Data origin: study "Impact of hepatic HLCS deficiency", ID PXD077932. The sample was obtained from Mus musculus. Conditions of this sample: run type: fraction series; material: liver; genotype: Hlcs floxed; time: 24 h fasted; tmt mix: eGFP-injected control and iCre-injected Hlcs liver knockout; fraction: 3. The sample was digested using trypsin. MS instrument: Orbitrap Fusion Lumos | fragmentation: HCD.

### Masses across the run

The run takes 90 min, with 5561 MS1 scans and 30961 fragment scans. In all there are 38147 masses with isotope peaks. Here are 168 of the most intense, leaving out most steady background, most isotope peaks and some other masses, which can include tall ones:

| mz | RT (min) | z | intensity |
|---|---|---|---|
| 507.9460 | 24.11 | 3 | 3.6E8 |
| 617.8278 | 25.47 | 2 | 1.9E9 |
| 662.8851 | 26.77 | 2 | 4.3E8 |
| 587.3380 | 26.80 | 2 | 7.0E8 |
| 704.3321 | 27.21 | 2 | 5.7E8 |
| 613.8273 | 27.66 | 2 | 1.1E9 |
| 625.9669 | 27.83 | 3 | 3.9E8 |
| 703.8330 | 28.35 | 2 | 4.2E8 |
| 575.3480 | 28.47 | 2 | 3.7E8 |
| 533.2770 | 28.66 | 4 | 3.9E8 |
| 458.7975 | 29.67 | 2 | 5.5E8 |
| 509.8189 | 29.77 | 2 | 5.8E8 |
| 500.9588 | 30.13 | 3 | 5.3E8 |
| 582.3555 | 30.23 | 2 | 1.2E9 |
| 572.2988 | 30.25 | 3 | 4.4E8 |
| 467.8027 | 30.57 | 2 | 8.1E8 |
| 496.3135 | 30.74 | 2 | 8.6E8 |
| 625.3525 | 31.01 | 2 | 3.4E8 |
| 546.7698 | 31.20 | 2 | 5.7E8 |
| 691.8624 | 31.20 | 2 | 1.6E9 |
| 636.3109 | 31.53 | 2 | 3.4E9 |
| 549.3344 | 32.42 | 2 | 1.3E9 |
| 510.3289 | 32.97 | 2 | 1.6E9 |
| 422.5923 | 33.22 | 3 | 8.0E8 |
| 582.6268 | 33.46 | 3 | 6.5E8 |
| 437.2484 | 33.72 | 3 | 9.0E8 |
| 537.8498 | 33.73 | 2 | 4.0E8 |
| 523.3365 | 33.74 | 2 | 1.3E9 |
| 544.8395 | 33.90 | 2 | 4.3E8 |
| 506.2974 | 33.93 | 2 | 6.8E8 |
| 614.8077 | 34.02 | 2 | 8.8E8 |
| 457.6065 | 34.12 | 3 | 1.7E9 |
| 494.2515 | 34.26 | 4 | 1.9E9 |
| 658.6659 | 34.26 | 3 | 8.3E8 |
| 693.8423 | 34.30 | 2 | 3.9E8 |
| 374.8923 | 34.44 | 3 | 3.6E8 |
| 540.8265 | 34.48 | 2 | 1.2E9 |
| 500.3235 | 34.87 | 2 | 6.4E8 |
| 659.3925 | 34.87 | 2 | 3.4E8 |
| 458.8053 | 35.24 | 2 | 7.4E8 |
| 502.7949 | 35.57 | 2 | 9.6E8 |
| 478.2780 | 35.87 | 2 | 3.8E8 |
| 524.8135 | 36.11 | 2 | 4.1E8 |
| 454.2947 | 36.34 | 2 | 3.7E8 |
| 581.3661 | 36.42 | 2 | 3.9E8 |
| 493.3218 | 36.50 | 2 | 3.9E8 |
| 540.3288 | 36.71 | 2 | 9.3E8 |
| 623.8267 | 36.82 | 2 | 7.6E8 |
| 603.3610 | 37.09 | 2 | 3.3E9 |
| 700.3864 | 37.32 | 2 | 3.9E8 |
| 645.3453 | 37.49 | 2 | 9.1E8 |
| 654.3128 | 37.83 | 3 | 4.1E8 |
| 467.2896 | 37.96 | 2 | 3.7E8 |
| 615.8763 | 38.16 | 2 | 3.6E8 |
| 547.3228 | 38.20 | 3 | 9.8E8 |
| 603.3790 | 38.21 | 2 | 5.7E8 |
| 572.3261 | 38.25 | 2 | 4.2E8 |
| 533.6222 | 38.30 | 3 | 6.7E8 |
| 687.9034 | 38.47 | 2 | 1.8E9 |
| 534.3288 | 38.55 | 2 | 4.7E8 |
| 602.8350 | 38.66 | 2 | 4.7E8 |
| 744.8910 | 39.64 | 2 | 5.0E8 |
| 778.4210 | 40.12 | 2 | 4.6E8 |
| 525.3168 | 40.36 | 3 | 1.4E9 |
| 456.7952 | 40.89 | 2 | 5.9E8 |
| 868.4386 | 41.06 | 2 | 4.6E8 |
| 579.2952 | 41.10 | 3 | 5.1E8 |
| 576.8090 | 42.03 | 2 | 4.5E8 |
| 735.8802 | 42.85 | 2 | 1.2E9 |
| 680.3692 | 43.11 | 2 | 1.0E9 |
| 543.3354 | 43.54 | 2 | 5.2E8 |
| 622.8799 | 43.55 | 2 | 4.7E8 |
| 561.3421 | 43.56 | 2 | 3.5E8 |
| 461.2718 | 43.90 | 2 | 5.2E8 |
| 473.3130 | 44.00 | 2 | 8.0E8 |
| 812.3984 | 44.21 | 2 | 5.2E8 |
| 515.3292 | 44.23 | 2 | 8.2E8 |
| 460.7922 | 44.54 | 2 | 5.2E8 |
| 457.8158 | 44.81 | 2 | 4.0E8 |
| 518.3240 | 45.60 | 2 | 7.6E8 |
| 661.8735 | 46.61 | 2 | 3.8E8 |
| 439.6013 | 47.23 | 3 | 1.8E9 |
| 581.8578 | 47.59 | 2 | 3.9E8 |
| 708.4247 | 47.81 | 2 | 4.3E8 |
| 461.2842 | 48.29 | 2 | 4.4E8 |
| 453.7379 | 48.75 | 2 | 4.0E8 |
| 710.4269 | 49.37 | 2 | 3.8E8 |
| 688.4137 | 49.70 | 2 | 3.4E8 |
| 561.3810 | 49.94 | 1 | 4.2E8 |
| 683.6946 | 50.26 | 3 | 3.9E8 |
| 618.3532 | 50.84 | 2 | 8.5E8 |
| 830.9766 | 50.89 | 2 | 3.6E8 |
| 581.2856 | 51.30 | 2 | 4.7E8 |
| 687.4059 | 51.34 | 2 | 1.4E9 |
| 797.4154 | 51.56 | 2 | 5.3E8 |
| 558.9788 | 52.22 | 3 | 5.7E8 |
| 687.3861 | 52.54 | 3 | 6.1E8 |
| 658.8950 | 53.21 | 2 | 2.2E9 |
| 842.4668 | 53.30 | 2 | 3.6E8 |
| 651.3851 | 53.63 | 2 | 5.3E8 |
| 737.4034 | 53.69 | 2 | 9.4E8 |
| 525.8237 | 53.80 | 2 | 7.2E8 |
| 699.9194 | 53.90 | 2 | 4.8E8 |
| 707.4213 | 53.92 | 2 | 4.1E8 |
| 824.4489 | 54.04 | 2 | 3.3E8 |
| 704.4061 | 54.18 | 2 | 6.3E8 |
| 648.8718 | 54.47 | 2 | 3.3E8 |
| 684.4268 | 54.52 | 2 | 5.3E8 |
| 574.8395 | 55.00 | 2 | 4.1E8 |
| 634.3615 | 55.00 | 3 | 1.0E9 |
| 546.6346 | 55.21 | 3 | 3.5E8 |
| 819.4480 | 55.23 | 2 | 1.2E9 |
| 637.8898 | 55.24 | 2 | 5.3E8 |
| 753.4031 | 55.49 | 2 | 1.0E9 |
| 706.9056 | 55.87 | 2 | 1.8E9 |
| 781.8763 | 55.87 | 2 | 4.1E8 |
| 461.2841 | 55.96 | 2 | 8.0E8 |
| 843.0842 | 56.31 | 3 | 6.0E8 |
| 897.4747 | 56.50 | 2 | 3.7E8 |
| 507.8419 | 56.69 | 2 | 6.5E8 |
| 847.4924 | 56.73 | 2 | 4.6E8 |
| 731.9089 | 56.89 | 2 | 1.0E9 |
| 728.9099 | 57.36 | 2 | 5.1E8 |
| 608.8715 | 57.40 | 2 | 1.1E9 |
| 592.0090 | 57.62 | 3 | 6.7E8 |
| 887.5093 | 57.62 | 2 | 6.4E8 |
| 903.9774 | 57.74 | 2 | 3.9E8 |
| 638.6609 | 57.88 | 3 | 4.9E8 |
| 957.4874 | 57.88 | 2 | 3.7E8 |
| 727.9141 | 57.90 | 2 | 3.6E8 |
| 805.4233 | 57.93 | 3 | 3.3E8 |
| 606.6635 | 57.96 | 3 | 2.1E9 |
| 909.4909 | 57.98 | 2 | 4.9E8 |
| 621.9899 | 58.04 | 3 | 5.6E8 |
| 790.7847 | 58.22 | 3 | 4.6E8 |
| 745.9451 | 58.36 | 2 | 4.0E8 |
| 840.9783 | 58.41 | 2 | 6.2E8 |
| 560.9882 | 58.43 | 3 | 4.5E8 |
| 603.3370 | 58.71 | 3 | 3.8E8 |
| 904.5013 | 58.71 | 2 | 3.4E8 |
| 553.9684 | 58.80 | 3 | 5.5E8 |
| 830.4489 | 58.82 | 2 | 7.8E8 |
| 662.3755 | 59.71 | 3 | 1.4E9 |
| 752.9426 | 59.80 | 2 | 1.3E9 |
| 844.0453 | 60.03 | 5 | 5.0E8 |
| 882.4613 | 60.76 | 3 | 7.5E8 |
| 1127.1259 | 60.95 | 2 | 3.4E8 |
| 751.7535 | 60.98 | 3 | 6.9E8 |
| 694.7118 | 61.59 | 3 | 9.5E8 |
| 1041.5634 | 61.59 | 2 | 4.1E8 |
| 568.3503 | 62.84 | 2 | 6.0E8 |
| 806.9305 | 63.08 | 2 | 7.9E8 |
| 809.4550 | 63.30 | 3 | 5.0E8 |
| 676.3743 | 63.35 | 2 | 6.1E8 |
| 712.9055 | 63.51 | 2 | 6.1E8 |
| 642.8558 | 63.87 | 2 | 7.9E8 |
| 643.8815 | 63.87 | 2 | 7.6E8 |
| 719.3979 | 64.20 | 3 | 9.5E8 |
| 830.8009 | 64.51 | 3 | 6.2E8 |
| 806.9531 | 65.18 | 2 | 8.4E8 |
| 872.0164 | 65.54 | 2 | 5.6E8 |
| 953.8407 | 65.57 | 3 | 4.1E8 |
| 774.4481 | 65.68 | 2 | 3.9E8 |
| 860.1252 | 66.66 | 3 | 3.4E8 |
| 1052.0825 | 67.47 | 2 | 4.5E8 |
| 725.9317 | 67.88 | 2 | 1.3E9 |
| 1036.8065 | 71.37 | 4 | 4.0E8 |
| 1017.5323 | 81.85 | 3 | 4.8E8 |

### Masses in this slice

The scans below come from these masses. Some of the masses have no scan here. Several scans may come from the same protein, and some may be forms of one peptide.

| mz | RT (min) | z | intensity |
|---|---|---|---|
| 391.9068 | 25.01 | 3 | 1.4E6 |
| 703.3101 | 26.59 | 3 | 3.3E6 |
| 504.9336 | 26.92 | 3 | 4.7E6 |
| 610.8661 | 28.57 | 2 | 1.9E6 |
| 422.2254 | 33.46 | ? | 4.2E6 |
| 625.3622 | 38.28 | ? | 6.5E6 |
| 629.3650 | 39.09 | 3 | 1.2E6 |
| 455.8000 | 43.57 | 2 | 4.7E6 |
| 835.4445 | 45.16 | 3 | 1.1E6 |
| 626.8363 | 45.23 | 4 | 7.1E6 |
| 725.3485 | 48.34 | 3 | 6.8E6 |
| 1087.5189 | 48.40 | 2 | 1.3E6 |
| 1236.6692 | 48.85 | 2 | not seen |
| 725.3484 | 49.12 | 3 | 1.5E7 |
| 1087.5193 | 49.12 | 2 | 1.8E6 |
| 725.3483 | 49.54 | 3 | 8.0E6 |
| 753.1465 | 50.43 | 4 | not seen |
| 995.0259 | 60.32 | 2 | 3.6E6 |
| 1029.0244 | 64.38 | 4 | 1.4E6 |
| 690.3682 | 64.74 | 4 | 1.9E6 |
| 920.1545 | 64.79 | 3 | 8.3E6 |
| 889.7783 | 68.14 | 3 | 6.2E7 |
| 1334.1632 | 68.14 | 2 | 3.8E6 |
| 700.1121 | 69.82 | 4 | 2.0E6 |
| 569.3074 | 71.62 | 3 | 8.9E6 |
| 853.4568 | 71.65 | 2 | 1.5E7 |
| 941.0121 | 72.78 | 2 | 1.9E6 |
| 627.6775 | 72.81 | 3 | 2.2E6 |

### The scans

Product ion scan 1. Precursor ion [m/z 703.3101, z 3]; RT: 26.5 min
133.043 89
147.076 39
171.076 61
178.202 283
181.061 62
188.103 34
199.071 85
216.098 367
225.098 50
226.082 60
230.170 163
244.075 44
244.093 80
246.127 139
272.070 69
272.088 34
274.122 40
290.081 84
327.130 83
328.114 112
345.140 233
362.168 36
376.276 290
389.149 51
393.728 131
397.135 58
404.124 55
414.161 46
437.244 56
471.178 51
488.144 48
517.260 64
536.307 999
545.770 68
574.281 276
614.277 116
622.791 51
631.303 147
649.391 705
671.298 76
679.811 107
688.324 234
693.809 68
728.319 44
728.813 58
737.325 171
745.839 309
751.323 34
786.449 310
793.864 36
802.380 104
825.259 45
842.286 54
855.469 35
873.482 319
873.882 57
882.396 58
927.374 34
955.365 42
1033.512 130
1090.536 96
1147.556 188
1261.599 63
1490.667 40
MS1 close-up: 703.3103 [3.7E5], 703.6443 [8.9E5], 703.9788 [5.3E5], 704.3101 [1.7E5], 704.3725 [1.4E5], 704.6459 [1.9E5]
Peak assignments: y1 +K(+229.16) 376.276, y2 +C(+57.02) 536.307, y3 +I 649.391, y4 +H 786.449, y4 2+ 393.728, y5 +S 873.482, y5 2+ 437.244, y6 +C(+57.02) 1033.512, y6 2+ 517.260, y7 +G 1090.536, y7 2+ 545.770, y8 +G 1147.556, y8 2+ 574.281, y9 +N 1261.599, y9 2+ 631.303, y10 2+ +N 688.324, y11 +D 1490.667, y11 2+ 745.839, y12 2+ +L 802.380, y13 2+ +C(+57.02) 882.396, b2 +TN 216.098, b3 +E 345.140, y5-H2O 855.469, y9-NH3 2+ 622.791, y10-NH3 2+ 679.811, y11-NH3 2+ 737.325, y12-NH3 2+ 793.864, y13-NH3 2+ 873.882, b2-NH3 199.071, b3-H2O 327.130, b3-NH3 328.114, b4-NH3 488.144, a2 188.103, internal-SH 225.098, internal-NE-H2O 226.082, internal-NE 244.093, internal-C(+57.02)L-CO 246.127, internal-EC(+57.02)-H2O 272.070, internal-C(+57.02)L 274.122, internal-EC(+57.02) 290.081, internal-C(+57.02)LD 389.149, internal-NEC(+57.02) 404.124, Imm-C(cam) 133.043, whole tag 230.170
Possible sequences:
1. TNEC(+57.02)LDNNGGC(+57.02)SHIC(+57.02)K(+229.16) (confidence 99%)
Source protein: Low-density lipoprotein receptor (Ldlr, P35951)

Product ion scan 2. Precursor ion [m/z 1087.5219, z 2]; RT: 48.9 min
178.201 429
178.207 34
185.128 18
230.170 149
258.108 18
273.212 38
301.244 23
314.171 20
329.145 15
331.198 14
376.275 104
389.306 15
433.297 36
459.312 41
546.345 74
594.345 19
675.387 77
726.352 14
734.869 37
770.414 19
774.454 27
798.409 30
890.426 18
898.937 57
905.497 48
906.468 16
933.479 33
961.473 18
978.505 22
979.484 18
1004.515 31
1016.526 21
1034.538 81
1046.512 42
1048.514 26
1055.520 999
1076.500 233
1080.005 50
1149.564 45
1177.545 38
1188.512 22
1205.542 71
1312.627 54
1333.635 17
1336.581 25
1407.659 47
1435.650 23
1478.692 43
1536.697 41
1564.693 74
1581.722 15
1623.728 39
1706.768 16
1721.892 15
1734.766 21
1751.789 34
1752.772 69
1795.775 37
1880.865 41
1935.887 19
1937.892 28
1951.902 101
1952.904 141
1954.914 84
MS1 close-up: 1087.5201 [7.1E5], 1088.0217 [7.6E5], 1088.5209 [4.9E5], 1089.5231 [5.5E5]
Peak assignments: y1 +K(+229.16) 376.275, b2 +LA 185.128, b3 +E 314.171, b7 798.409, b8 +Y 961.473, b9 +D 1076.500, b10 +E 1205.542, b11 +M 1336.581, b12 +V 1435.650, b13 +E 1564.693, y2-CH4SO 459.312, y3-CH4SO 546.345, y4-CH4SO 675.387, y5-CH4SO 774.454, y6-CH4SO 905.497, y7-CH4SO 1034.538, y8-CH4SO 1149.564, y9-CH4SO 1312.627, b10-NH3 1188.512, b15-CH4SO 1734.766, a7 770.414, a8 933.479, a10 1177.545, a12 1407.659, a13 1536.697, precursor-CH4SO 2+ 1055.520, whole tag 230.170
Possible sequences:
1. LAEQAERYDEMVESM(+15.99)K(+229.16) (confidence 99%)
Source protein: 14-3-3 protein epsilon (Ywhae, P62259)

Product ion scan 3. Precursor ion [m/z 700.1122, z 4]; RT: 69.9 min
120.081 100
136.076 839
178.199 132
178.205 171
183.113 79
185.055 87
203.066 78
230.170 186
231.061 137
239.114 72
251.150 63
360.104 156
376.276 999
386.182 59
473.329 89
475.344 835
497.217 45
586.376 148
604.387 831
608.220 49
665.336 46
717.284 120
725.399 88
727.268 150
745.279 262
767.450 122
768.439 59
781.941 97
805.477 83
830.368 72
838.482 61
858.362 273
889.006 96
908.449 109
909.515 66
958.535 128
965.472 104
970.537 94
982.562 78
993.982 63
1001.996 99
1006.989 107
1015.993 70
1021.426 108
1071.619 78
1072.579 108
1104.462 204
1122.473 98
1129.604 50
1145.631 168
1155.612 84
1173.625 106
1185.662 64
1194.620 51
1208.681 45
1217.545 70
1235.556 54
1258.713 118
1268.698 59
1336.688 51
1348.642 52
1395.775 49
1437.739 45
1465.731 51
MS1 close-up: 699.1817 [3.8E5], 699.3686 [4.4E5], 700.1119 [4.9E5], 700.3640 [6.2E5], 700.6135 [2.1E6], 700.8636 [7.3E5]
Peak assignments: y1 +K(+229.16) 376.276, y2 +V 475.344, y3 +E 604.387, y4 +Y 767.450, y8 1194.620, y10 2+ +VR 725.399, y11 2+ +I 781.941, y12 2+ +L 838.482, y13 2+ +T 889.006, y14 2+ +Y 970.537, b2 +DD 231.061, b3 +E 360.104, b5 +FT 608.220, b6 +H 745.279, b7 +L 858.362, b8 +Y 1021.426, b9 +T 1122.473, b10 +L 1235.556, b11 +I 1348.642, b15 2+ 908.449, b16 2+ +N 965.472, b17 2+ +T 1015.993, y3-H2O 586.376, b6-H2O 727.268, b9-H2O 1104.462, b10-H2O 1217.545, b17-H2O 2+ 1006.989, a2 203.066, a6 717.284, a7 830.368, internal-TH 239.114, internal-HL 251.150, internal-FTH 386.182, Imm-F 120.081, Imm-Y 136.076, whole tag 230.170
Possible sequences:
1. DDEFTHLYTLIVRPDNTYEVK(+229.16) (confidence 99%)
Source protein: Calreticulin (Calr, P14211)

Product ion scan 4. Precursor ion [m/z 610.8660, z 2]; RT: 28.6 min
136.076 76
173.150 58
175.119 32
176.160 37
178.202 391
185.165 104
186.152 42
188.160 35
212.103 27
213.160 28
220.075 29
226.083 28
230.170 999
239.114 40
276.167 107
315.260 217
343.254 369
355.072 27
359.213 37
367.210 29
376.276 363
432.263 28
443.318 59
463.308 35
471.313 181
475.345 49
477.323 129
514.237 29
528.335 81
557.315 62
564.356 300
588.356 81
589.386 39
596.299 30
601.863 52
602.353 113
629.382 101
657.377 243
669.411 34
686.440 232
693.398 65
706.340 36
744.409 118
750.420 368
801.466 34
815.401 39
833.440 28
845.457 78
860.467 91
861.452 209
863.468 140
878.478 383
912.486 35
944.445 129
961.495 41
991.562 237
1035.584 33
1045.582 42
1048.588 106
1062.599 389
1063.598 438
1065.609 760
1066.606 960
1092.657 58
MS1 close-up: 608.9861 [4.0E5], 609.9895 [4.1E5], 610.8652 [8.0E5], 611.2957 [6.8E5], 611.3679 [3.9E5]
Peak assignments: y1 +K(+229.16) 376.276, y2 +T 477.323, y3 +S 564.356, y4 +E 693.398, y5 +G 750.420, y6 +Q 878.478, b1 +(+229.16)-L 343.254, b2 +Q 471.313, b3 +G 528.335, b4 +E 657.377, b5 +S 744.409, b6 +T 845.457, y6-H2O 860.467, y6-NH3 861.452, a1 315.260, a2 443.318, a4 629.382, precursor-H2O 2+ 601.863, precursor-NH3 2+ 602.353, whole tag 230.170
Possible sequences:
1. (+229.16)-LQGESTK(+229.16) (confidence 90%)

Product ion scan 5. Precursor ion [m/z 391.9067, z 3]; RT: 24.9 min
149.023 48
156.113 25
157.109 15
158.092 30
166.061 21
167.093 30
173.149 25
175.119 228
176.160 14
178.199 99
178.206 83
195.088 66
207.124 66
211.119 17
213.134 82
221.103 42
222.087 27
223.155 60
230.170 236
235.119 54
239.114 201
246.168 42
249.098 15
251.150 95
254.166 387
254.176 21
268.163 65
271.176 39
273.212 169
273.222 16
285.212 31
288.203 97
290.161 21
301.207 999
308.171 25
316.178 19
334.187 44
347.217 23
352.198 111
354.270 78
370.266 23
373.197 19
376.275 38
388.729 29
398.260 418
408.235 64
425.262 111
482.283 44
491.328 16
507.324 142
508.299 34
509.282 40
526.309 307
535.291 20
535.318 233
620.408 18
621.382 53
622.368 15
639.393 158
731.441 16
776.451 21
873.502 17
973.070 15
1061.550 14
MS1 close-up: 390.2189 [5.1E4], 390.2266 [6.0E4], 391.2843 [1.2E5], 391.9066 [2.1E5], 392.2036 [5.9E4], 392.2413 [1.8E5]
Peak assignments: y1 +R 175.119, y2 +L 288.203, y3 +H 425.262, y3 2+ 213.134, y4 +T 526.309, y5 +L 639.393, y6 +H 776.451, y6 2+ 388.729, y7 +P 873.502, b1 +(+229.16)-A 301.207, b2 +P 398.260, b3 +H 535.318, b3 2+ 268.163, y1-H2O 157.109, y1-NH3 158.092, y2-NH3 271.176, y3-NH3 408.235, y4-H2O 508.299, y4-NH3 509.282, y5-H2O 621.382, y5-NH3 622.368, b5-H2O 731.441, a1 273.212, a2 370.266, a3 507.324, internal-PH-CO 207.124, internal-TH-CO 211.119, internal-TH-H2O 221.103, internal-HL-CO 223.155, internal-PH 235.119, internal-TH 239.114, internal-HL 251.150, internal-HLT-H2O 334.187, internal-HLT 352.198, whole tag 230.170
Possible sequences:
1. (+229.16)-APHLTHLR (confidence 99%)
Source protein: Acetyl-CoA acetyltransferase, cytosolic (Acat2, Q8CAY6)

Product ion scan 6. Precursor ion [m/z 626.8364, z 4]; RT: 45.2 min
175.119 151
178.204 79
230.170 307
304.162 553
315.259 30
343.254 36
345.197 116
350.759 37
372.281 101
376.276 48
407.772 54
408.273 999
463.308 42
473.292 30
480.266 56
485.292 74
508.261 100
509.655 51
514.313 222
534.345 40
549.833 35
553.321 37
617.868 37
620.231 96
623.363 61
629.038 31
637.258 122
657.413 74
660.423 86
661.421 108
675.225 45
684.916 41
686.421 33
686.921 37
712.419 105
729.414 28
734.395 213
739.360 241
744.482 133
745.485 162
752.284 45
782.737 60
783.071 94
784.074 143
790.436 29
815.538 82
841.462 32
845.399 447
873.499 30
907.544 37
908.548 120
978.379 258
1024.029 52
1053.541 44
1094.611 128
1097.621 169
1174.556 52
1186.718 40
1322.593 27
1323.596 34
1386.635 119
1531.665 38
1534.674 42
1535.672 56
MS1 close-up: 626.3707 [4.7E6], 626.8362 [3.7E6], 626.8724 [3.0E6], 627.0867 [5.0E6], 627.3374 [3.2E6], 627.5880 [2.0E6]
Peak assignments: y1 +R 175.119, y2 +E 304.162, y4 +W(+31.99)D 637.258, y5 +D 752.284, y7 +PE 978.379, y10 2+ +AAK(+229.16) 739.360, y12 2+ +PD 845.399, b1 +(+229.16)-I 343.254, b2 2+ +K(+229.16) 350.759, b3 +D 815.538, b3 2+ 408.273, b5 2+ +PD 514.313, b6 2+ +A 549.833, b8 3+ +AK(+229.16) 509.655, b11 3+ +PED 623.363, b13 3+ +W(+31.99)D 734.395, y4-NH3 620.231, a1 315.259, internal-K(+229.16)D 473.292, internal-PEDW(+31.99)D 675.225, internal-PDAAK(+229.16) 712.419, whole tag 230.170
Possible sequences:
1. (+229.16)-IK(+229.16)DPDAAK(+229.16)PEDW(+31.99)DER (confidence 90%)
Source protein: Calreticulin (Calr, P14211)

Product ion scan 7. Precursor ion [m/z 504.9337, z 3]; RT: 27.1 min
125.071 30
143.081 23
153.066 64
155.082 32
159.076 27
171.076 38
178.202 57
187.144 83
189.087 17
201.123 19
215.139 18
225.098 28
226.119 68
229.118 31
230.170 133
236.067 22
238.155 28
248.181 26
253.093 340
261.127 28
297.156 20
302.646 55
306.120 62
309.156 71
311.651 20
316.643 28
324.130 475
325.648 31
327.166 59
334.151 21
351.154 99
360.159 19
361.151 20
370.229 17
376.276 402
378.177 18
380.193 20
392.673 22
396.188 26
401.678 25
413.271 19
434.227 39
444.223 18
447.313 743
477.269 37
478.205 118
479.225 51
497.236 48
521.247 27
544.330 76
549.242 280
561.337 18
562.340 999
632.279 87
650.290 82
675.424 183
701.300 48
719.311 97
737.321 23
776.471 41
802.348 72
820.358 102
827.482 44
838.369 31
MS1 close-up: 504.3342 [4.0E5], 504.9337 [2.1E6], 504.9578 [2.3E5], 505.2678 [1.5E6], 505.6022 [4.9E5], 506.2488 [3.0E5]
Peak assignments: y1 +K(+229.16) 376.276, y2 +A 447.313, y3 +D 562.340, y4 +L 675.424, y5 +T 776.471, b2 +DH 253.093, b3 +A 324.130, b5 +PG 478.205, b6 +A 549.242, b7 +T 650.290, b7 2+ 325.648, b8 +S 737.321, b9 +T 838.369, y3-H2O 544.330, b3-H2O 306.120, b7-H2O 632.279, b7-H2O 2+ 316.643, b8-H2O 719.311, b8-H2O 2+ 360.159, b9-H2O 820.358, a2 225.098, a6 521.247, internal-PG 155.082, internal-TS-H2O 171.076, internal-TL-CO 187.144, internal-TS 189.087, internal-LD-CO 201.123, internal-TL 215.139, internal-APG 226.119, internal-LD 229.118, internal-APGA 297.156, internal-PGAT 327.166, whole tag 230.170
Possible sequences:
1. DHAPGATSTLDAK(+229.16) (confidence 99%)
Source protein: G protein-regulated inducer of neurite outgrowth 3 (Gprin3, Q8BWS5)

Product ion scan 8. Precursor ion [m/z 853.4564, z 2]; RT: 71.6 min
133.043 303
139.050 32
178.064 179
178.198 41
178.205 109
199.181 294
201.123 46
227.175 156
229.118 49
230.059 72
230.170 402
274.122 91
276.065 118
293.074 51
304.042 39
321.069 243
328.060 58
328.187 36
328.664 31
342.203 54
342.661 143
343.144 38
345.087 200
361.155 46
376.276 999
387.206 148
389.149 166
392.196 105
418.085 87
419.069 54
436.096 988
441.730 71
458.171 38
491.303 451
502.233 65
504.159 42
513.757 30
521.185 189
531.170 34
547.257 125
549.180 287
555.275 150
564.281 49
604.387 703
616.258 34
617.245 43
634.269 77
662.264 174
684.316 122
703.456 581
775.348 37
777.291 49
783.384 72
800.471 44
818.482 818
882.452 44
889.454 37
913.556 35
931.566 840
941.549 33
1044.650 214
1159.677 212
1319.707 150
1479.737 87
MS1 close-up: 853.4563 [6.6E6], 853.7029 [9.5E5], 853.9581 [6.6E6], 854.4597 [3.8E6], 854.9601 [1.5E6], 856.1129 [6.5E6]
Peak assignments: y1 +K(+229.16) 376.276, y2 +D 491.303, y3 +L 604.387, y4 +V 703.456, y5 +D 818.482, y6 +L 931.566, y7 +I 1044.650, y8 +D 1159.677, y9 +C(+57.02) 1319.707, y10 +C(+57.02) 1479.737, b2 +LI 227.175, b3 +C(+57.02) 387.206, b5 +C(+57.02)D 662.264, b6 +I 775.348, y5-H2O 800.471, y6-H2O 913.556, a2 199.181, a5 634.269, internal-DI-CO 201.123, internal-DI 229.118, internal-IC(+57.02) 274.122, internal-C(+57.02)D 276.065, internal-C(+57.02)C(+57.02)-CO 293.074, internal-C(+57.02)C(+57.02) 321.069, internal-LDV 328.187, internal-DIL 342.203, internal-C(+57.02)DI 389.149, internal-C(+57.02)C(+57.02)D 436.096, internal-C(+57.02)DIL 502.233, internal-IC(+57.02)C(+57.02)D 549.180, Imm-C(cam) 133.043, whole tag 230.170
Possible sequences:
1. LIC(+57.02)C(+57.02)DILDVLDK(+229.16) (confidence 99%)
Source protein: 14-3-3 protein epsilon (Ywhae, P62259)

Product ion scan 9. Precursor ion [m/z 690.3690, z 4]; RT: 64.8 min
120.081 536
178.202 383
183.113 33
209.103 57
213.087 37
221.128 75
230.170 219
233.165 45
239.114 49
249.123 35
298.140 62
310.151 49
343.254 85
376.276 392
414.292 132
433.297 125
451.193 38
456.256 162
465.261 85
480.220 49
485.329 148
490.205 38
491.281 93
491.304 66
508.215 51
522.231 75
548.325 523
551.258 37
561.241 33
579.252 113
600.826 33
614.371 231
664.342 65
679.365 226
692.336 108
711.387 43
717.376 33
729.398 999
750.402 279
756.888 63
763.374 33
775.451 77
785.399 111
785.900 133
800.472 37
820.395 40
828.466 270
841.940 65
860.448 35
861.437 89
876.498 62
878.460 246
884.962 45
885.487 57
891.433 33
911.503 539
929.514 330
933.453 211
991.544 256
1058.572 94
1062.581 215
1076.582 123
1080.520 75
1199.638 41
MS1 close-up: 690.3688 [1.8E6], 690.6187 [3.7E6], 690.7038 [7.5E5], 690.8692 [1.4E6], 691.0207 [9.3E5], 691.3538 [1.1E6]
Peak assignments: y1 +K(+229.16) 376.276, y2 +D 491.304, y3 +G 548.325, y4 +M 679.365, y5 +A 750.402, y6 +Q 878.460, y7 +I 991.544, y8 +A 1062.581, y9 +H 1199.638, y12 2+ +PDT 756.888, y13 2+ +G 785.399, y14 2+ +I 841.940, b1 +(+229.16)-L 343.254, b2 +A 414.292, b3 +A 485.329, b4 +E 614.371, b5 +D 729.398, b6 +V 828.466, b7 +T 929.514, b8 +F 1076.582, y6-H2O 860.448, y6-NH3 861.437, b5-H2O 711.387, b7-H2O 911.503, b8-H2O 1058.572, a6 800.472, internal-HA 209.103, internal-PD 213.087, internal-TF-CO 221.128, internal-TH 239.114, internal-TF 249.123, internal-THA 310.151, internal-PDTH 451.193, internal-PDTHA 522.231, Imm-F 120.081, whole tag 230.170, y13 2+ iso1 785.900
Possible sequences:
1. (+229.16)-LAAEDVTFIGPDTHAIQAMGDK(+229.16) (confidence 99%)
Source protein: Propionyl-CoA carboxylase alpha chain, mitochondrial (Pcca, Q91ZA3)

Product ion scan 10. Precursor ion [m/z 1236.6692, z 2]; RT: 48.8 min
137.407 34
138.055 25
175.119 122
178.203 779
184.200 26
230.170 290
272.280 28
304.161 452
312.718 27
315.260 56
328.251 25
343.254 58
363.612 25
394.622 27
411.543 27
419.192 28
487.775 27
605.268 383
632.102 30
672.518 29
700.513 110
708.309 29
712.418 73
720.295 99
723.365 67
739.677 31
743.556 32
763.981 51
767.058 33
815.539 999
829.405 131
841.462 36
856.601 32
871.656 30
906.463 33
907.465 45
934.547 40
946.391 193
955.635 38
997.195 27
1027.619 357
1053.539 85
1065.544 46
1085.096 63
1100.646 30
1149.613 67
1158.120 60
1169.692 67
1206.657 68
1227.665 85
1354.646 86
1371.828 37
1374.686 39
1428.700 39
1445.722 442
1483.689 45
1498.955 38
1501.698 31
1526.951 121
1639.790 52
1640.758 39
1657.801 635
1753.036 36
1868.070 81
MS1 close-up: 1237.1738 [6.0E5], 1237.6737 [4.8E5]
Compared with scan 6, this peptide measures about 31.99 Da lighter. Shared peaks include that scan's b1, b3, y1 and y2. Shifted by that mass, divided by the ion's charge: that scan's y4 to 605.268, y5 to 720.295, y7 to 946.391, y10 2+ to 723.365, y12 2+ to 829.405.
Peak assignments: y1 +R 175.119, y2 +E 304.161, y3 +D 419.192, y4 +W 605.268, y5 +D 720.295, y7 +PE 946.391, y9 +AK(+229.16) 1374.686, y10 +A 1445.722, y10 2+ 723.365, y12 +PD 1657.801, y12 2+ 829.405, y14 2+ +K(+229.16)D 1065.544, b1 +(+229.16)-I 343.254, b2 +K(+229.16) 700.513, b3 +D 815.539, b5 +PD 1027.619, b7 +AA 1169.692, b8 +K(+229.16) 1526.951, b8 2+ 763.981, b10 +PE 1753.036, b11 +D 1868.070, b11 2+ 934.547, b13 2+ +WD 1085.096, b14 2+ +E 1149.613, y10-NH3 1428.700, y12-H2O 1639.790, a1 315.260, a2 672.518, a8 1498.955, precursor-H2O 2+ 1227.665, internal-PDAAK(+229.16) 712.418, whole tag 230.170
Possible sequences:
1. (+229.16)-IK(+229.16)DPDAAK(+229.16)PEDWDER (confidence 99%)
Source protein: Calreticulin (Calr, P14211)

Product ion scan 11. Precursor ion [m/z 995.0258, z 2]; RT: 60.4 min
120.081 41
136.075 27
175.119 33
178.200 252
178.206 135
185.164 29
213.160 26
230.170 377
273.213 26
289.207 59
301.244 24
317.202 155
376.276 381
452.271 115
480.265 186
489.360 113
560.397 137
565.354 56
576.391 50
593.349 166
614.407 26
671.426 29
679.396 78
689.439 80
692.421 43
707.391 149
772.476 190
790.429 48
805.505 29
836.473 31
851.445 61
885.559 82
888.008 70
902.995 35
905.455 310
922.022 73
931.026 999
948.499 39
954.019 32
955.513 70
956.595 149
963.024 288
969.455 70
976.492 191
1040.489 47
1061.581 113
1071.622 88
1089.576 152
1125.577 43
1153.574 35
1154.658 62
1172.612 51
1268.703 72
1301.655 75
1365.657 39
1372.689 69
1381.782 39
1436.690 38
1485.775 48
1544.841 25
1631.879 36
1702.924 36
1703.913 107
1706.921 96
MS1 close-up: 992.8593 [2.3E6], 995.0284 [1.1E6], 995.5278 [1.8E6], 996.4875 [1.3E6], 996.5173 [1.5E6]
Peak assignments: y1 +K(+229.16) 376.276, y2 +I 489.360, y3 +A 560.397, y4 +E 689.439, y5 +M(+15.99) 836.473, b1 +(+229.16)-S 317.202, b2 +Y 480.265, b3 +L 593.349, b4 +N 707.391, b6 +M(+15.99)D 969.455, b7 +A 1040.489, b8 +I 1153.574, y4-H2O 671.426, y5-CH4SO 772.476, y6-CH4SO 885.559, y7-CH4SO 956.595, y8-CH4SO 1071.622, b5-CH4SO 790.429, b6-CH4SO 905.455, b7-CH4SO 976.492, b8-CH4SO 1089.576, b10-CH4SO 1365.657, b11-CH4SO 1436.690, a1 289.207, a2 452.271, a3 565.354, a4 679.396, a8 1125.577, precursor-CH4SO 2+ 963.024, Imm-Y 136.075, whole tag 230.170
Possible sequences:
1. (+229.16)-SYLNM(+15.99)DAIM(+15.99)EAIK(+229.16) (confidence 99%)
Source protein: Propionyl-CoA carboxylase alpha chain, mitochondrial (Pcca, Q91ZA3)

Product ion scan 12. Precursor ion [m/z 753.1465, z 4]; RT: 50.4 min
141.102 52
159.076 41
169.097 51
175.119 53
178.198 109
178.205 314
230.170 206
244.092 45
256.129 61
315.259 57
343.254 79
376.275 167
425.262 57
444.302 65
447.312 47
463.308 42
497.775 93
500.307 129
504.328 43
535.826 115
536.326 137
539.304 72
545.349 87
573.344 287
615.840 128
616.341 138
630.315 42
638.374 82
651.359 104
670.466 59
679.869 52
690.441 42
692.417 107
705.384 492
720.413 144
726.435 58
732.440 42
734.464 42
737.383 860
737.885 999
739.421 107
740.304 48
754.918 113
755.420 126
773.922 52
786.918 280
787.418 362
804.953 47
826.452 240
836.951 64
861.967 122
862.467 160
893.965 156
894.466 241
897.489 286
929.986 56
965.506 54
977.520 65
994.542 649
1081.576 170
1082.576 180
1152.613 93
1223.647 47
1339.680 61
Peak assignments: y1 +R 175.119, y3 +HL 425.262, y4 +N 539.304, y5 +V 638.374, y6 +T 739.421, y7 +S 826.452, y8 +A 897.489, y9 +P 994.542, y9 2+ 497.775, y10 +S 1081.576, y11 +A 1152.613, y12 +A 1223.647, b2 +(+229.16)-M(+15.99)K(+229.16) 734.464, b5 2+ +PPA 500.307, b6 2+ +A 535.826, b7 2+ +C(+57.02) 615.840, b8 2+ +A 651.359, b9 2+ +G 679.869, b10 2+ +D 737.383, b11 2+ +V 786.918, b13 2+ +VD 893.965, y9-NH3 977.520, b2-CH4SO 670.466, internal-PA-CO 141.102, internal-AS 159.076, internal-PA 169.097, internal-AGD 244.092, internal-ASP 256.129, whole tag 230.170, b6 2+ iso1 536.326, b7 2+ iso1 616.341, b10 2+ iso1 737.885, b11 2+ iso1 787.418, b13 2+ iso1 894.466, y10 iso1 1082.576
Possible sequences:
1. (+229.16)-M(+15.99)K(+229.16)PPAAC(+57.02)AGDVVDAASPASTVNHLR (confidence 99%)
Source protein: Thimet oligopeptidase (Thop1, Q8C1A5)

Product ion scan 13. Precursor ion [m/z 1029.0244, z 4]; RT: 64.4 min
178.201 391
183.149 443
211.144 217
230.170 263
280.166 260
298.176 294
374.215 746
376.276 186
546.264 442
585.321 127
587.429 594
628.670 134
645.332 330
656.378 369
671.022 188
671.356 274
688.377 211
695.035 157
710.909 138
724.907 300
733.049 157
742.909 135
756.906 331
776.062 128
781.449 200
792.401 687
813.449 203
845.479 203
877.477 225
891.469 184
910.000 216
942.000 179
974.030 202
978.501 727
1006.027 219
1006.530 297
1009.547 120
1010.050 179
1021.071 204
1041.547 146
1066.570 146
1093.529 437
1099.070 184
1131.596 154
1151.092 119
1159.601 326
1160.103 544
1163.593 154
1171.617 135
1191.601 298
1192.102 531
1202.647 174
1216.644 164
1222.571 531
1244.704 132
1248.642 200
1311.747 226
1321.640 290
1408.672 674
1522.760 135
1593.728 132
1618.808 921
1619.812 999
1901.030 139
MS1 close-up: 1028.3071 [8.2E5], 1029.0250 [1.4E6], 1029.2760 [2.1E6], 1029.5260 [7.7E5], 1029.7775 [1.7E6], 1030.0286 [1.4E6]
Peak assignments: y4 374.215, y6 +GD 546.264, y7 +V 645.332, y8 +F 792.401, y9 +V 891.469, y10 +S 978.501, y11 +D 1093.529, y12 +E 1222.571, y13 +V 1321.640, y14 +S 1408.672, y16 +PI 1618.808, b1 +(+229.16)-K(+229.16) 587.429, b8 2+ 688.377, b9 2+ +H 756.906, b10 2+ +L 813.449, b11 2+ +Q 877.477, b11 3+ 585.321, b12 2+ +E 942.000, b13 2+ +Q 1006.027, b13 3+ 671.022, b14 2+ +A 1041.547, b17 2+ +NEG 1191.601, b8-CH4SO 1311.747, internal-IP-CO 183.149, internal-IP 211.144, internal-PIS-H2O 280.166, internal-PIS 298.176, whole tag 230.170, b13 3+ iso1 671.356, b13 2+ iso1 1006.530, b17 2+ iso1 1192.102, y16 iso1 1619.812
Possible sequences:
1. (+229.16)-K(+229.16)PVSGM(+15.99)WDHLQEQANEGIPISVEDSVFVGDAAGR (confidence 99%)
Source protein: Bifunctional polynucleotide phosphatase/kinase (Pnkp, Q9JLV6)

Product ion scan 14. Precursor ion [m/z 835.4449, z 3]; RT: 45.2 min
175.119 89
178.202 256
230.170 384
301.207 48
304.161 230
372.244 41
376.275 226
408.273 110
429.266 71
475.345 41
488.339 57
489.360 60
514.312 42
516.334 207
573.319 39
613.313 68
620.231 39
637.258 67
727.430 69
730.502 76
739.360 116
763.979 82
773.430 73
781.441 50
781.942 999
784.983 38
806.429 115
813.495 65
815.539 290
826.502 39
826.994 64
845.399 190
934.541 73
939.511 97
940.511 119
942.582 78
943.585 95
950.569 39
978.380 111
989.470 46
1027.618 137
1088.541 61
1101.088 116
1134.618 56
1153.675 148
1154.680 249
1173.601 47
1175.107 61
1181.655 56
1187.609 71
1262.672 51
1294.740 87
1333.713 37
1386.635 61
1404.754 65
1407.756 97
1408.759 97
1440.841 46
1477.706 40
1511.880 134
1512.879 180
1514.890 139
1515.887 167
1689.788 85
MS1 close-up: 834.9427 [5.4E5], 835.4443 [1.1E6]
Peak assignments: y1 +R 175.119, y2 +E 304.161, y4 +W(+31.99)D 637.258, y7 +PED 978.380, y10 +AAK(+229.16) 1477.706, y10 2+ 739.360, y12 +PD 1689.788, y12 2+ 845.399, b3 +(+229.16)-IK(+229.16)D 815.539, b3 2+ 408.273, b5 +PD 1027.618, b5 2+ 514.312, b8 2+ +AAK(+229.16) 763.979, b11 2+ +PED 934.541, b13 2+ +W(+31.99)D 1101.088, y4-NH3 620.231, whole tag 230.170
Possible sequences:
1. (+229.16)-IK(+229.16)DPDAAK(+229.16)PEDW(+31.99)DER (confidence 40%)
Source protein: Calreticulin (Calr, P14211), if the peptide is right

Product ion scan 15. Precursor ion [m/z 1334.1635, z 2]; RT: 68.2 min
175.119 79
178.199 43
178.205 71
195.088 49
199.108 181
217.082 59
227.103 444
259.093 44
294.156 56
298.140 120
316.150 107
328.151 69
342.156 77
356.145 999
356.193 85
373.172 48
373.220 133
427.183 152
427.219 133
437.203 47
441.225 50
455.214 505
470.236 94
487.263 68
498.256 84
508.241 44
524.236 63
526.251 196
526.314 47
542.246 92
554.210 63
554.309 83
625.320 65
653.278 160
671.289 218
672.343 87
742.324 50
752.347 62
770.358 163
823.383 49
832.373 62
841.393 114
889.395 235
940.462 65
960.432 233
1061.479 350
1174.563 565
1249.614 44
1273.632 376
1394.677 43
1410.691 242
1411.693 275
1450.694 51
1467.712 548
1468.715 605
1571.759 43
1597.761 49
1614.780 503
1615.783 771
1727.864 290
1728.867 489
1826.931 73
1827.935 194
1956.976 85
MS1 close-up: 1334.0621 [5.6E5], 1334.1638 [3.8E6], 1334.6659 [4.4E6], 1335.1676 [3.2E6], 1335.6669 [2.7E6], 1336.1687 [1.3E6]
Peak assignments: y1 +R 175.119, y3 +PT 373.220, y4 +N 487.263, y6 +GQ 672.343, y7 +C(+57.02) 832.373, y8 +G 889.395, y9 +A 960.432, y10 +T 1061.479, y11 +L 1174.563, y12 +V 1273.632, y13 +H 1410.691, y14 +G 1467.712, y15 +F 1614.780, y16 +I 1727.864, y17 +V 1826.931, b5 526.251, b6 +V 625.320, b8 +SE 841.393, b9 +V 940.462, y3-NH3 356.193, y4-NH3 470.236, y14-NH3 1450.694, y15-NH3 1597.761, b5-H2O 508.241, b8-H2O 823.383, a5 498.256, internal-GH 195.088, internal-PT 199.108, internal-SE 217.082, internal-PE 227.103, internal-EE 259.093, internal-GHV 294.156, internal-APE 298.140, internal-EVS 316.150, internal-FGH 342.156, internal-PEE 356.145, internal-APEE 427.183, internal-FGHV 441.225, internal-PEEV 455.214, internal-PEEVS 542.246, internal-PEEVSE 671.289, y13 iso1 1411.693, y14 iso1 1468.715, y15 iso1 1615.783, y16 iso1 1728.867
Possible sequences:
1. VAPEEVSEVIFGHVLTAGC(+57.02)GQNPTR (confidence 99%)
Source protein: Acetyl-CoA acetyltransferase, cytosolic (Acat2, Q8CAY6)

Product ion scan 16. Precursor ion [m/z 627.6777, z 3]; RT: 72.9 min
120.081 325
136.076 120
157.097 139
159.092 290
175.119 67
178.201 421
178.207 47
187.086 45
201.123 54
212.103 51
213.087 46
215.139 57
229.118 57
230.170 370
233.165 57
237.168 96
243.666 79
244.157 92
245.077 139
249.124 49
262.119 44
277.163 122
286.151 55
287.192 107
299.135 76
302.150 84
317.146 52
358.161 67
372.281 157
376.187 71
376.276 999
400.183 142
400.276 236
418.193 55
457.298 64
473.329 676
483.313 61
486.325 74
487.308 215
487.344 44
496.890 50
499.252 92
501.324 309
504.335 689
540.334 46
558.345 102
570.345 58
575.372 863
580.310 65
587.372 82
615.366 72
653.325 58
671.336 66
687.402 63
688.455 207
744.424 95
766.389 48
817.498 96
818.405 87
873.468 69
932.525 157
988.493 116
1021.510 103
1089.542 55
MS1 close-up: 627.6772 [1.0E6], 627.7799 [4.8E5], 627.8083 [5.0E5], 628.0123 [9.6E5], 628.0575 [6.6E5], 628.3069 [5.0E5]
Peak assignments: y1 +K(+229.16) 376.276, y2 +Q 504.335, y3 +A 575.372, y4 +L 688.455, y5 +E 817.498, y6 +D 932.525, b3 +TSQ 317.146, b4 +T 418.193, y2-H2O 486.325, y2-NH3 487.308, y2-NH3 2+ 244.157, y3-NH3 558.345, b3-H2O 299.135, b4-H2O 400.183, b5-H2O 499.252, b7-H2O 671.336, b8-H2O 818.405, internal-TV 201.123, internal-LD 229.118, internal-DE 245.077, internal-TF 249.124, internal-LDE 358.161, internal-FLD 376.187, Imm-F 120.081, whole tag 230.170
Possible sequences:
1. TSQTVATFLDELAQK(+229.16) (confidence 99%)
Source protein: Thimet oligopeptidase (Thop1, Q8C1A5)

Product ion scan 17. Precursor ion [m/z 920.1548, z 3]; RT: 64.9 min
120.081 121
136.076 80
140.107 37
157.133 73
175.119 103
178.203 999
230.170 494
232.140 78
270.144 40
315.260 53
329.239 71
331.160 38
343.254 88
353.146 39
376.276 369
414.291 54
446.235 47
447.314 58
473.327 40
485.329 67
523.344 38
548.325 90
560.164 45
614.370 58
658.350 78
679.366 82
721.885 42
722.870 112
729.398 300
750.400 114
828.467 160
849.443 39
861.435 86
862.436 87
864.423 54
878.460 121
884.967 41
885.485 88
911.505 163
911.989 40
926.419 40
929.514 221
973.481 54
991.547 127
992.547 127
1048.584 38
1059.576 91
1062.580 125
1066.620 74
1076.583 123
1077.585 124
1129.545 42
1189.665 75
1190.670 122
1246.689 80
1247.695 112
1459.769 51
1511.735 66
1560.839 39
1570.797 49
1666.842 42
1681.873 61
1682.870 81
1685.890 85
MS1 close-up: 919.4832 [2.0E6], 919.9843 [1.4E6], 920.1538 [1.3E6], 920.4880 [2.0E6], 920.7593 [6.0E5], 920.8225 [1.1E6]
Same neutral mass as scan 9, at another charge and at about the same time. The peaks in common include that scan's b8, y1, y3, y4, y5, y6, y7 and y8.
Peak assignments: y1 +K(+229.16) 376.276, y3 +GD 548.325, y4 +M 679.366, y5 +A 750.400, y6 +Q 878.460, y7 +I 991.547, y8 +A 1062.580, y14 1682.870, b1 +(+229.16)-L 343.254, b2 +A 414.291, b3 +A 485.329, b4 +E 614.370, b5 +D 729.398, b6 +V 828.467, b7 +T 929.514, b8 +F 1076.583, b9 +I 1189.665, b10 +G 1246.689, y6-NH3 861.435, b7-H2O 911.505, a1 315.260, a8 1048.584, Imm-F 120.081, whole tag 230.170, y6-NH3 iso1 862.436, y7 iso1 992.547, b8 iso1 1077.585, b10 iso1 1247.695
Possible sequences:
1. (+229.16)-LAAEDVTFIGPDTHAIQAMGDK(+229.16) (confidence 99%)
Source protein: Propionyl-CoA carboxylase alpha chain, mitochondrial (Pcca, Q91ZA3)

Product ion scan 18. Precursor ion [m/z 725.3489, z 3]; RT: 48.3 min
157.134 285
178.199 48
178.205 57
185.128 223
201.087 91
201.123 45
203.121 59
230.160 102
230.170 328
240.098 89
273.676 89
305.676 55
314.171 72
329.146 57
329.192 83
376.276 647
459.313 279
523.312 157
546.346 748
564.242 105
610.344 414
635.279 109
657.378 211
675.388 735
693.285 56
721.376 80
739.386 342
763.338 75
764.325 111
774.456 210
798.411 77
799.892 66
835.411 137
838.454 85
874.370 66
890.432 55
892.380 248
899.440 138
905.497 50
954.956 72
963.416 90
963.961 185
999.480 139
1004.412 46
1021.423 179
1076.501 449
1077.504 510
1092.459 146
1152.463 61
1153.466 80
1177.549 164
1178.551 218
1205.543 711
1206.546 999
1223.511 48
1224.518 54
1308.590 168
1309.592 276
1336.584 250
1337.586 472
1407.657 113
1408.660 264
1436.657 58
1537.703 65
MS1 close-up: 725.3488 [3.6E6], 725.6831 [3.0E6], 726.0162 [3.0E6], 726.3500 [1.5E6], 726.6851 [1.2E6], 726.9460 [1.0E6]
The same neutral mass as scan 2, at another charge. Shared peaks include scan 2's b2, b3, b7, b9, b10, b11 and y1.
Peak assignments: y1 +K(+229.16) 376.276, y2 +M(+15.99) 523.312, y3 +S 610.344, y3 2+ 305.676, y4 +E 739.386, y5 +V 838.454, b2 +LA 185.128, b3 +E 314.171, b7 798.411, b9 +YD 1076.501, b10 +E 1205.543, b11 +M 1336.584, y2-CH4SO 459.313, y3-CH4SO 546.346, y3-CH4SO 2+ 273.676, y4-CH4SO 675.388, y4-H2O 721.376, y5-CH4SO 774.456, y6-CH4SO 905.497, a2 157.134, a10 1177.549, a11 1308.590, internal-AEQ 329.146, internal-ERYD 564.242, whole tag 230.170, b9 iso1 1077.504, a10 iso1 1178.551, b10 iso1 1206.546
Possible sequences:
1. LAEQAERYDEMVESM(+15.99)K(+229.16) (confidence 99%)
Source protein: 14-3-3 protein epsilon (Ywhae, P62259)

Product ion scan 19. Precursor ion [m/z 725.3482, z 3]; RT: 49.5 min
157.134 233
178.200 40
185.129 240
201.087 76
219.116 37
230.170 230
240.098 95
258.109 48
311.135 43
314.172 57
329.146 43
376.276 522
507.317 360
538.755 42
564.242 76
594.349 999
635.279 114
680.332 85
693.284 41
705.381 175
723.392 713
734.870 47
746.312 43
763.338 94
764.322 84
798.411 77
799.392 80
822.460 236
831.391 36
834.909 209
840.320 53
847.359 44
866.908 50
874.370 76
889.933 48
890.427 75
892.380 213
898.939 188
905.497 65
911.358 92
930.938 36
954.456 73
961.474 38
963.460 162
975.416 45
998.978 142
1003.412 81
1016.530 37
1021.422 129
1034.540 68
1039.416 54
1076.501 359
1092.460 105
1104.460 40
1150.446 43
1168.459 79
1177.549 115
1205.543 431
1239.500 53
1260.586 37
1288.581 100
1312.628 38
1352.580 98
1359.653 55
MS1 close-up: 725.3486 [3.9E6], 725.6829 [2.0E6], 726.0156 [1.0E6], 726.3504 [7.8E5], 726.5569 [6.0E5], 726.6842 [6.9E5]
Same precursor as scan 18. A modification may sit on another residue here, which would move the fragments between the two sites. Shared peaks include that scan's b2, b3, b7, b9, b10 and y1.
Peak assignments: y1 +K(+229.16) 376.276, y2 +M 507.317, y3 +S 594.349, y4 +E 723.392, y5 +V 822.460, y11 2+ 831.391, y12 2+ +A 866.908, y13 2+ +Q 930.938, b2 +LA 185.129, b3 +E 314.172, b7 798.411, b8 +Y 961.474, b9 +D 1076.501, b9 2+ 538.755, b10 +E 1205.543, b11 +M(+15.99) 1352.580, y4-H2O 705.381, y6-CH4SO 905.497, y7-CH4SO 1034.540, y9-CH4SO 1312.628, y11-CH4SO 2+ 799.392, y12-CH4SO 2+ 834.909, y13-CH4SO 2+ 898.939, b11-CH4SO 1288.581, a2 157.134, a10 1177.549, internal-AE 201.087, internal-EQ-H2O 240.098, internal-EQ 258.109, internal-AEQ-H2O 311.135, internal-AEQ 329.146, internal-ERYD 564.242, whole tag 230.170
Possible sequences:
1. LAEQAERYDEM(+15.99)VESMK(+229.16) (confidence 99%)
Source protein: 14-3-3 protein epsilon (Ywhae, P62259)

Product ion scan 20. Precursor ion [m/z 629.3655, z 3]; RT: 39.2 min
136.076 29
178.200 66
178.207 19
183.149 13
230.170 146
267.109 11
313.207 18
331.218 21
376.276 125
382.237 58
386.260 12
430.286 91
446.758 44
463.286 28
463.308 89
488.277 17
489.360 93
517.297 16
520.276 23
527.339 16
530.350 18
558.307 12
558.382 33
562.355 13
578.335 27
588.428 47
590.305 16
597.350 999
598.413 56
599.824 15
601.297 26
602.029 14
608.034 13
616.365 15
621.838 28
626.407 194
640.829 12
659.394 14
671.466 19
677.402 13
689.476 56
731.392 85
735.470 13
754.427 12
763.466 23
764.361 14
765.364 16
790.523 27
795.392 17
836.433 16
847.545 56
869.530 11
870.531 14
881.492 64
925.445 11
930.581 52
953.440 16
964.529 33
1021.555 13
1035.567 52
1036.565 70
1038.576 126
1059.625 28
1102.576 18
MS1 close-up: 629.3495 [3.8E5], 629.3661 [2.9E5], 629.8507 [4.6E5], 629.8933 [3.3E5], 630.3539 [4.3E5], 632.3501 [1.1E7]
Peak assignments: y1 +K(+229.16) 376.276, y2 +I 489.360, y3 +V 588.428, y4 +T 689.476, y5 +T 790.523, y6 +G 847.545, b1 +(+229.16)-T 331.218, b2 +V 430.286, b3 +P 527.339, b4 +V 626.407, b5 +H 763.466, b5 2+ 382.237, b6 2+ +E 446.758, b7 2+ +M(+15.99) 520.276, y4-H2O 671.466, y7-CH4SO 930.581, y8-CH4SO 1059.625, y9-H2O 2+ 621.838, b9-H2O 2+ 590.305, b10-H2O 2+ 640.829, a4 598.413, a5 735.470, precursor-CH4SO 3+ 608.034, whole tag 230.170
Possible sequences:
1. (+229.16)-TVPVHEM(+15.99)GTTVIK(+229.16) (confidence 99%)
Source protein: Acetyl-CoA acetyltransferase, cytosolic (Acat2, Q8CAY6)

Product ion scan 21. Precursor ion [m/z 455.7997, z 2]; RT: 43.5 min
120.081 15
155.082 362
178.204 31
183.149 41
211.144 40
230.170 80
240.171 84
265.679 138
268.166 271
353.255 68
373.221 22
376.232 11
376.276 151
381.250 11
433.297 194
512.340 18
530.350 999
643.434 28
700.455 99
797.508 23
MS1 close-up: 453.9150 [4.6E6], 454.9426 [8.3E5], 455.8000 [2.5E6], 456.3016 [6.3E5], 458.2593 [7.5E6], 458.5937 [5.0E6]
Peak assignments: y1 +K(+229.16) 376.276, y2 +G 433.297, y3 +P 530.350, y4 +L 643.434, y5 +G 700.455, y6 +P 797.508, b2 +IP 211.144, b3 +G 268.166, b4 +L 381.250, y3-H2O 512.340, a2 183.149, a3 240.171, a4 353.255, internal-PG 155.082, whole tag 230.170
Possible sequences:
1. IPGLPGK(+229.16) (confidence 98%)
Source protein: Cytochrome P450 2D10 (Cyp2d10, P24456) (or a close relative)

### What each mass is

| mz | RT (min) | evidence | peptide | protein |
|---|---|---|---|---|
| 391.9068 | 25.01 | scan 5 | (+229.16)-APHLTHLR | Acat2 |
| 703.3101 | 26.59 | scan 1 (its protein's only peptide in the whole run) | TNEC(+57.02)LDNNGGC(+57.02)SHIC(+57.02)K(+229.16) | Ldlr (rests on one peptide) |
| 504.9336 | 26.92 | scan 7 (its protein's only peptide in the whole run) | DHAPGATSTLDAK(+229.16) | Gprin3 (rests on one peptide) |
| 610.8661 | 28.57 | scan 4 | (+229.16)-LQGESTK(+229.16) | - |
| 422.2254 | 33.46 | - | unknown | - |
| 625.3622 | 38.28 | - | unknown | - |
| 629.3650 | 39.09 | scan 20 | (+229.16)-TVPVHEM(+15.99)GTTVIK(+229.16) | Acat2 |
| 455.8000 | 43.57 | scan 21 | IPGLPGK(+229.16) | Cyp2d10 (or a close relative) |
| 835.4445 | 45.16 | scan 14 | (+229.16)-IK(+229.16)DPDAAK(+229.16)PEDW(+31.99)DER (only a guess) | Calr, if the peptide is right |
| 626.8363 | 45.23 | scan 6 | (+229.16)-IK(+229.16)DPDAAK(+229.16)PEDW(+31.99)DER | Calr |
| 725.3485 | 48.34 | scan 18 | LAEQAERYDEMVESM(+15.99)K(+229.16) | Ywhae |
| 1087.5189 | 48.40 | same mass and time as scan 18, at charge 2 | LAEQAERYDEMVESM(+15.99)K(+229.16) | Ywhae |
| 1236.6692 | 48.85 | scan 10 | (+229.16)-IK(+229.16)DPDAAK(+229.16)PEDWDER | Calr |
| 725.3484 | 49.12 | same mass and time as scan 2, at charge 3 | LAEQAERYDEMVESM(+15.99)K(+229.16) | Ywhae |
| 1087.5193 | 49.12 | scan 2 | LAEQAERYDEMVESM(+15.99)K(+229.16) | Ywhae |
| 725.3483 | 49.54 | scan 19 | LAEQAERYDEM(+15.99)VESMK(+229.16) | Ywhae |
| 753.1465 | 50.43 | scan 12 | (+229.16)-M(+15.99)K(+229.16)PPAAC(+57.02)AGDVVDAASPASTVNHLR | Thop1 |
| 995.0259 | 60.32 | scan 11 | (+229.16)-SYLNM(+15.99)DAIM(+15.99)EAIK(+229.16) | Pcca |
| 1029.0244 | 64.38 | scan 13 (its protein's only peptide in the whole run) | (+229.16)-K(+229.16)PVSGM(+15.99)WDHLQEQANEGIPISVEDSVFVGDAAGR | Pnkp (rests on one peptide) |
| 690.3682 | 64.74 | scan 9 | (+229.16)-LAAEDVTFIGPDTHAIQAMGDK(+229.16) | Pcca |
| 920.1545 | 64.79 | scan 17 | (+229.16)-LAAEDVTFIGPDTHAIQAMGDK(+229.16) | Pcca |
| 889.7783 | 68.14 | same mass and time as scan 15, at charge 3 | VAPEEVSEVIFGHVLTAGC(+57.02)GQNPTR | Acat2 |
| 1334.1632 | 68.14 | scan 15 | VAPEEVSEVIFGHVLTAGC(+57.02)GQNPTR | Acat2 |
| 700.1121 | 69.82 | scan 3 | DDEFTHLYTLIVRPDNTYEVK(+229.16) | Calr |
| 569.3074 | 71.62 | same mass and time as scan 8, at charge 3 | LIC(+57.02)C(+57.02)DILDVLDK(+229.16) | Ywhae |
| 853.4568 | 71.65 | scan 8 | LIC(+57.02)C(+57.02)DILDVLDK(+229.16) | Ywhae |
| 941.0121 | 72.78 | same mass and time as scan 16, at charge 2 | TSQTVATFLDELAQK(+229.16) | Thop1 |
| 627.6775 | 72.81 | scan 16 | TSQTVATFLDELAQK(+229.16) | Thop1 |

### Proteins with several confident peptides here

- Scans 2, 8, 18 and 19: 2 peptides of 14-3-3 protein epsilon (Ywhae, P62259). These scans cover residues 13-28 and 95-106 of its 255 residues.
- Scans 3, 6 and 10: 2 peptides of Calreticulin (Calr, P14211). These scans cover residues 165-185 and 208-222 of its 416 residues. Scan 14 may belong here too.
- Scans 5, 15 and 20: 3 peptides of Acetyl-CoA acetyltransferase, cytosolic (Acat2, Q8CAY6). These scans cover residues 27-39, 47-71 and 125-132 of its 397 residues.
- Scans 9, 11 and 17: 2 peptides of Propionyl-CoA carboxylase alpha chain, mitochondrial (Pcca, Q91ZA3). These scans cover residues 116-128 and 152-173 of its 724 residues.
- Scans 12 and 16: 2 peptides of Thimet oligopeptidase (Thop1, Q8C1A5). These scans cover residues 1-25 and 287-301 of its 687 residues.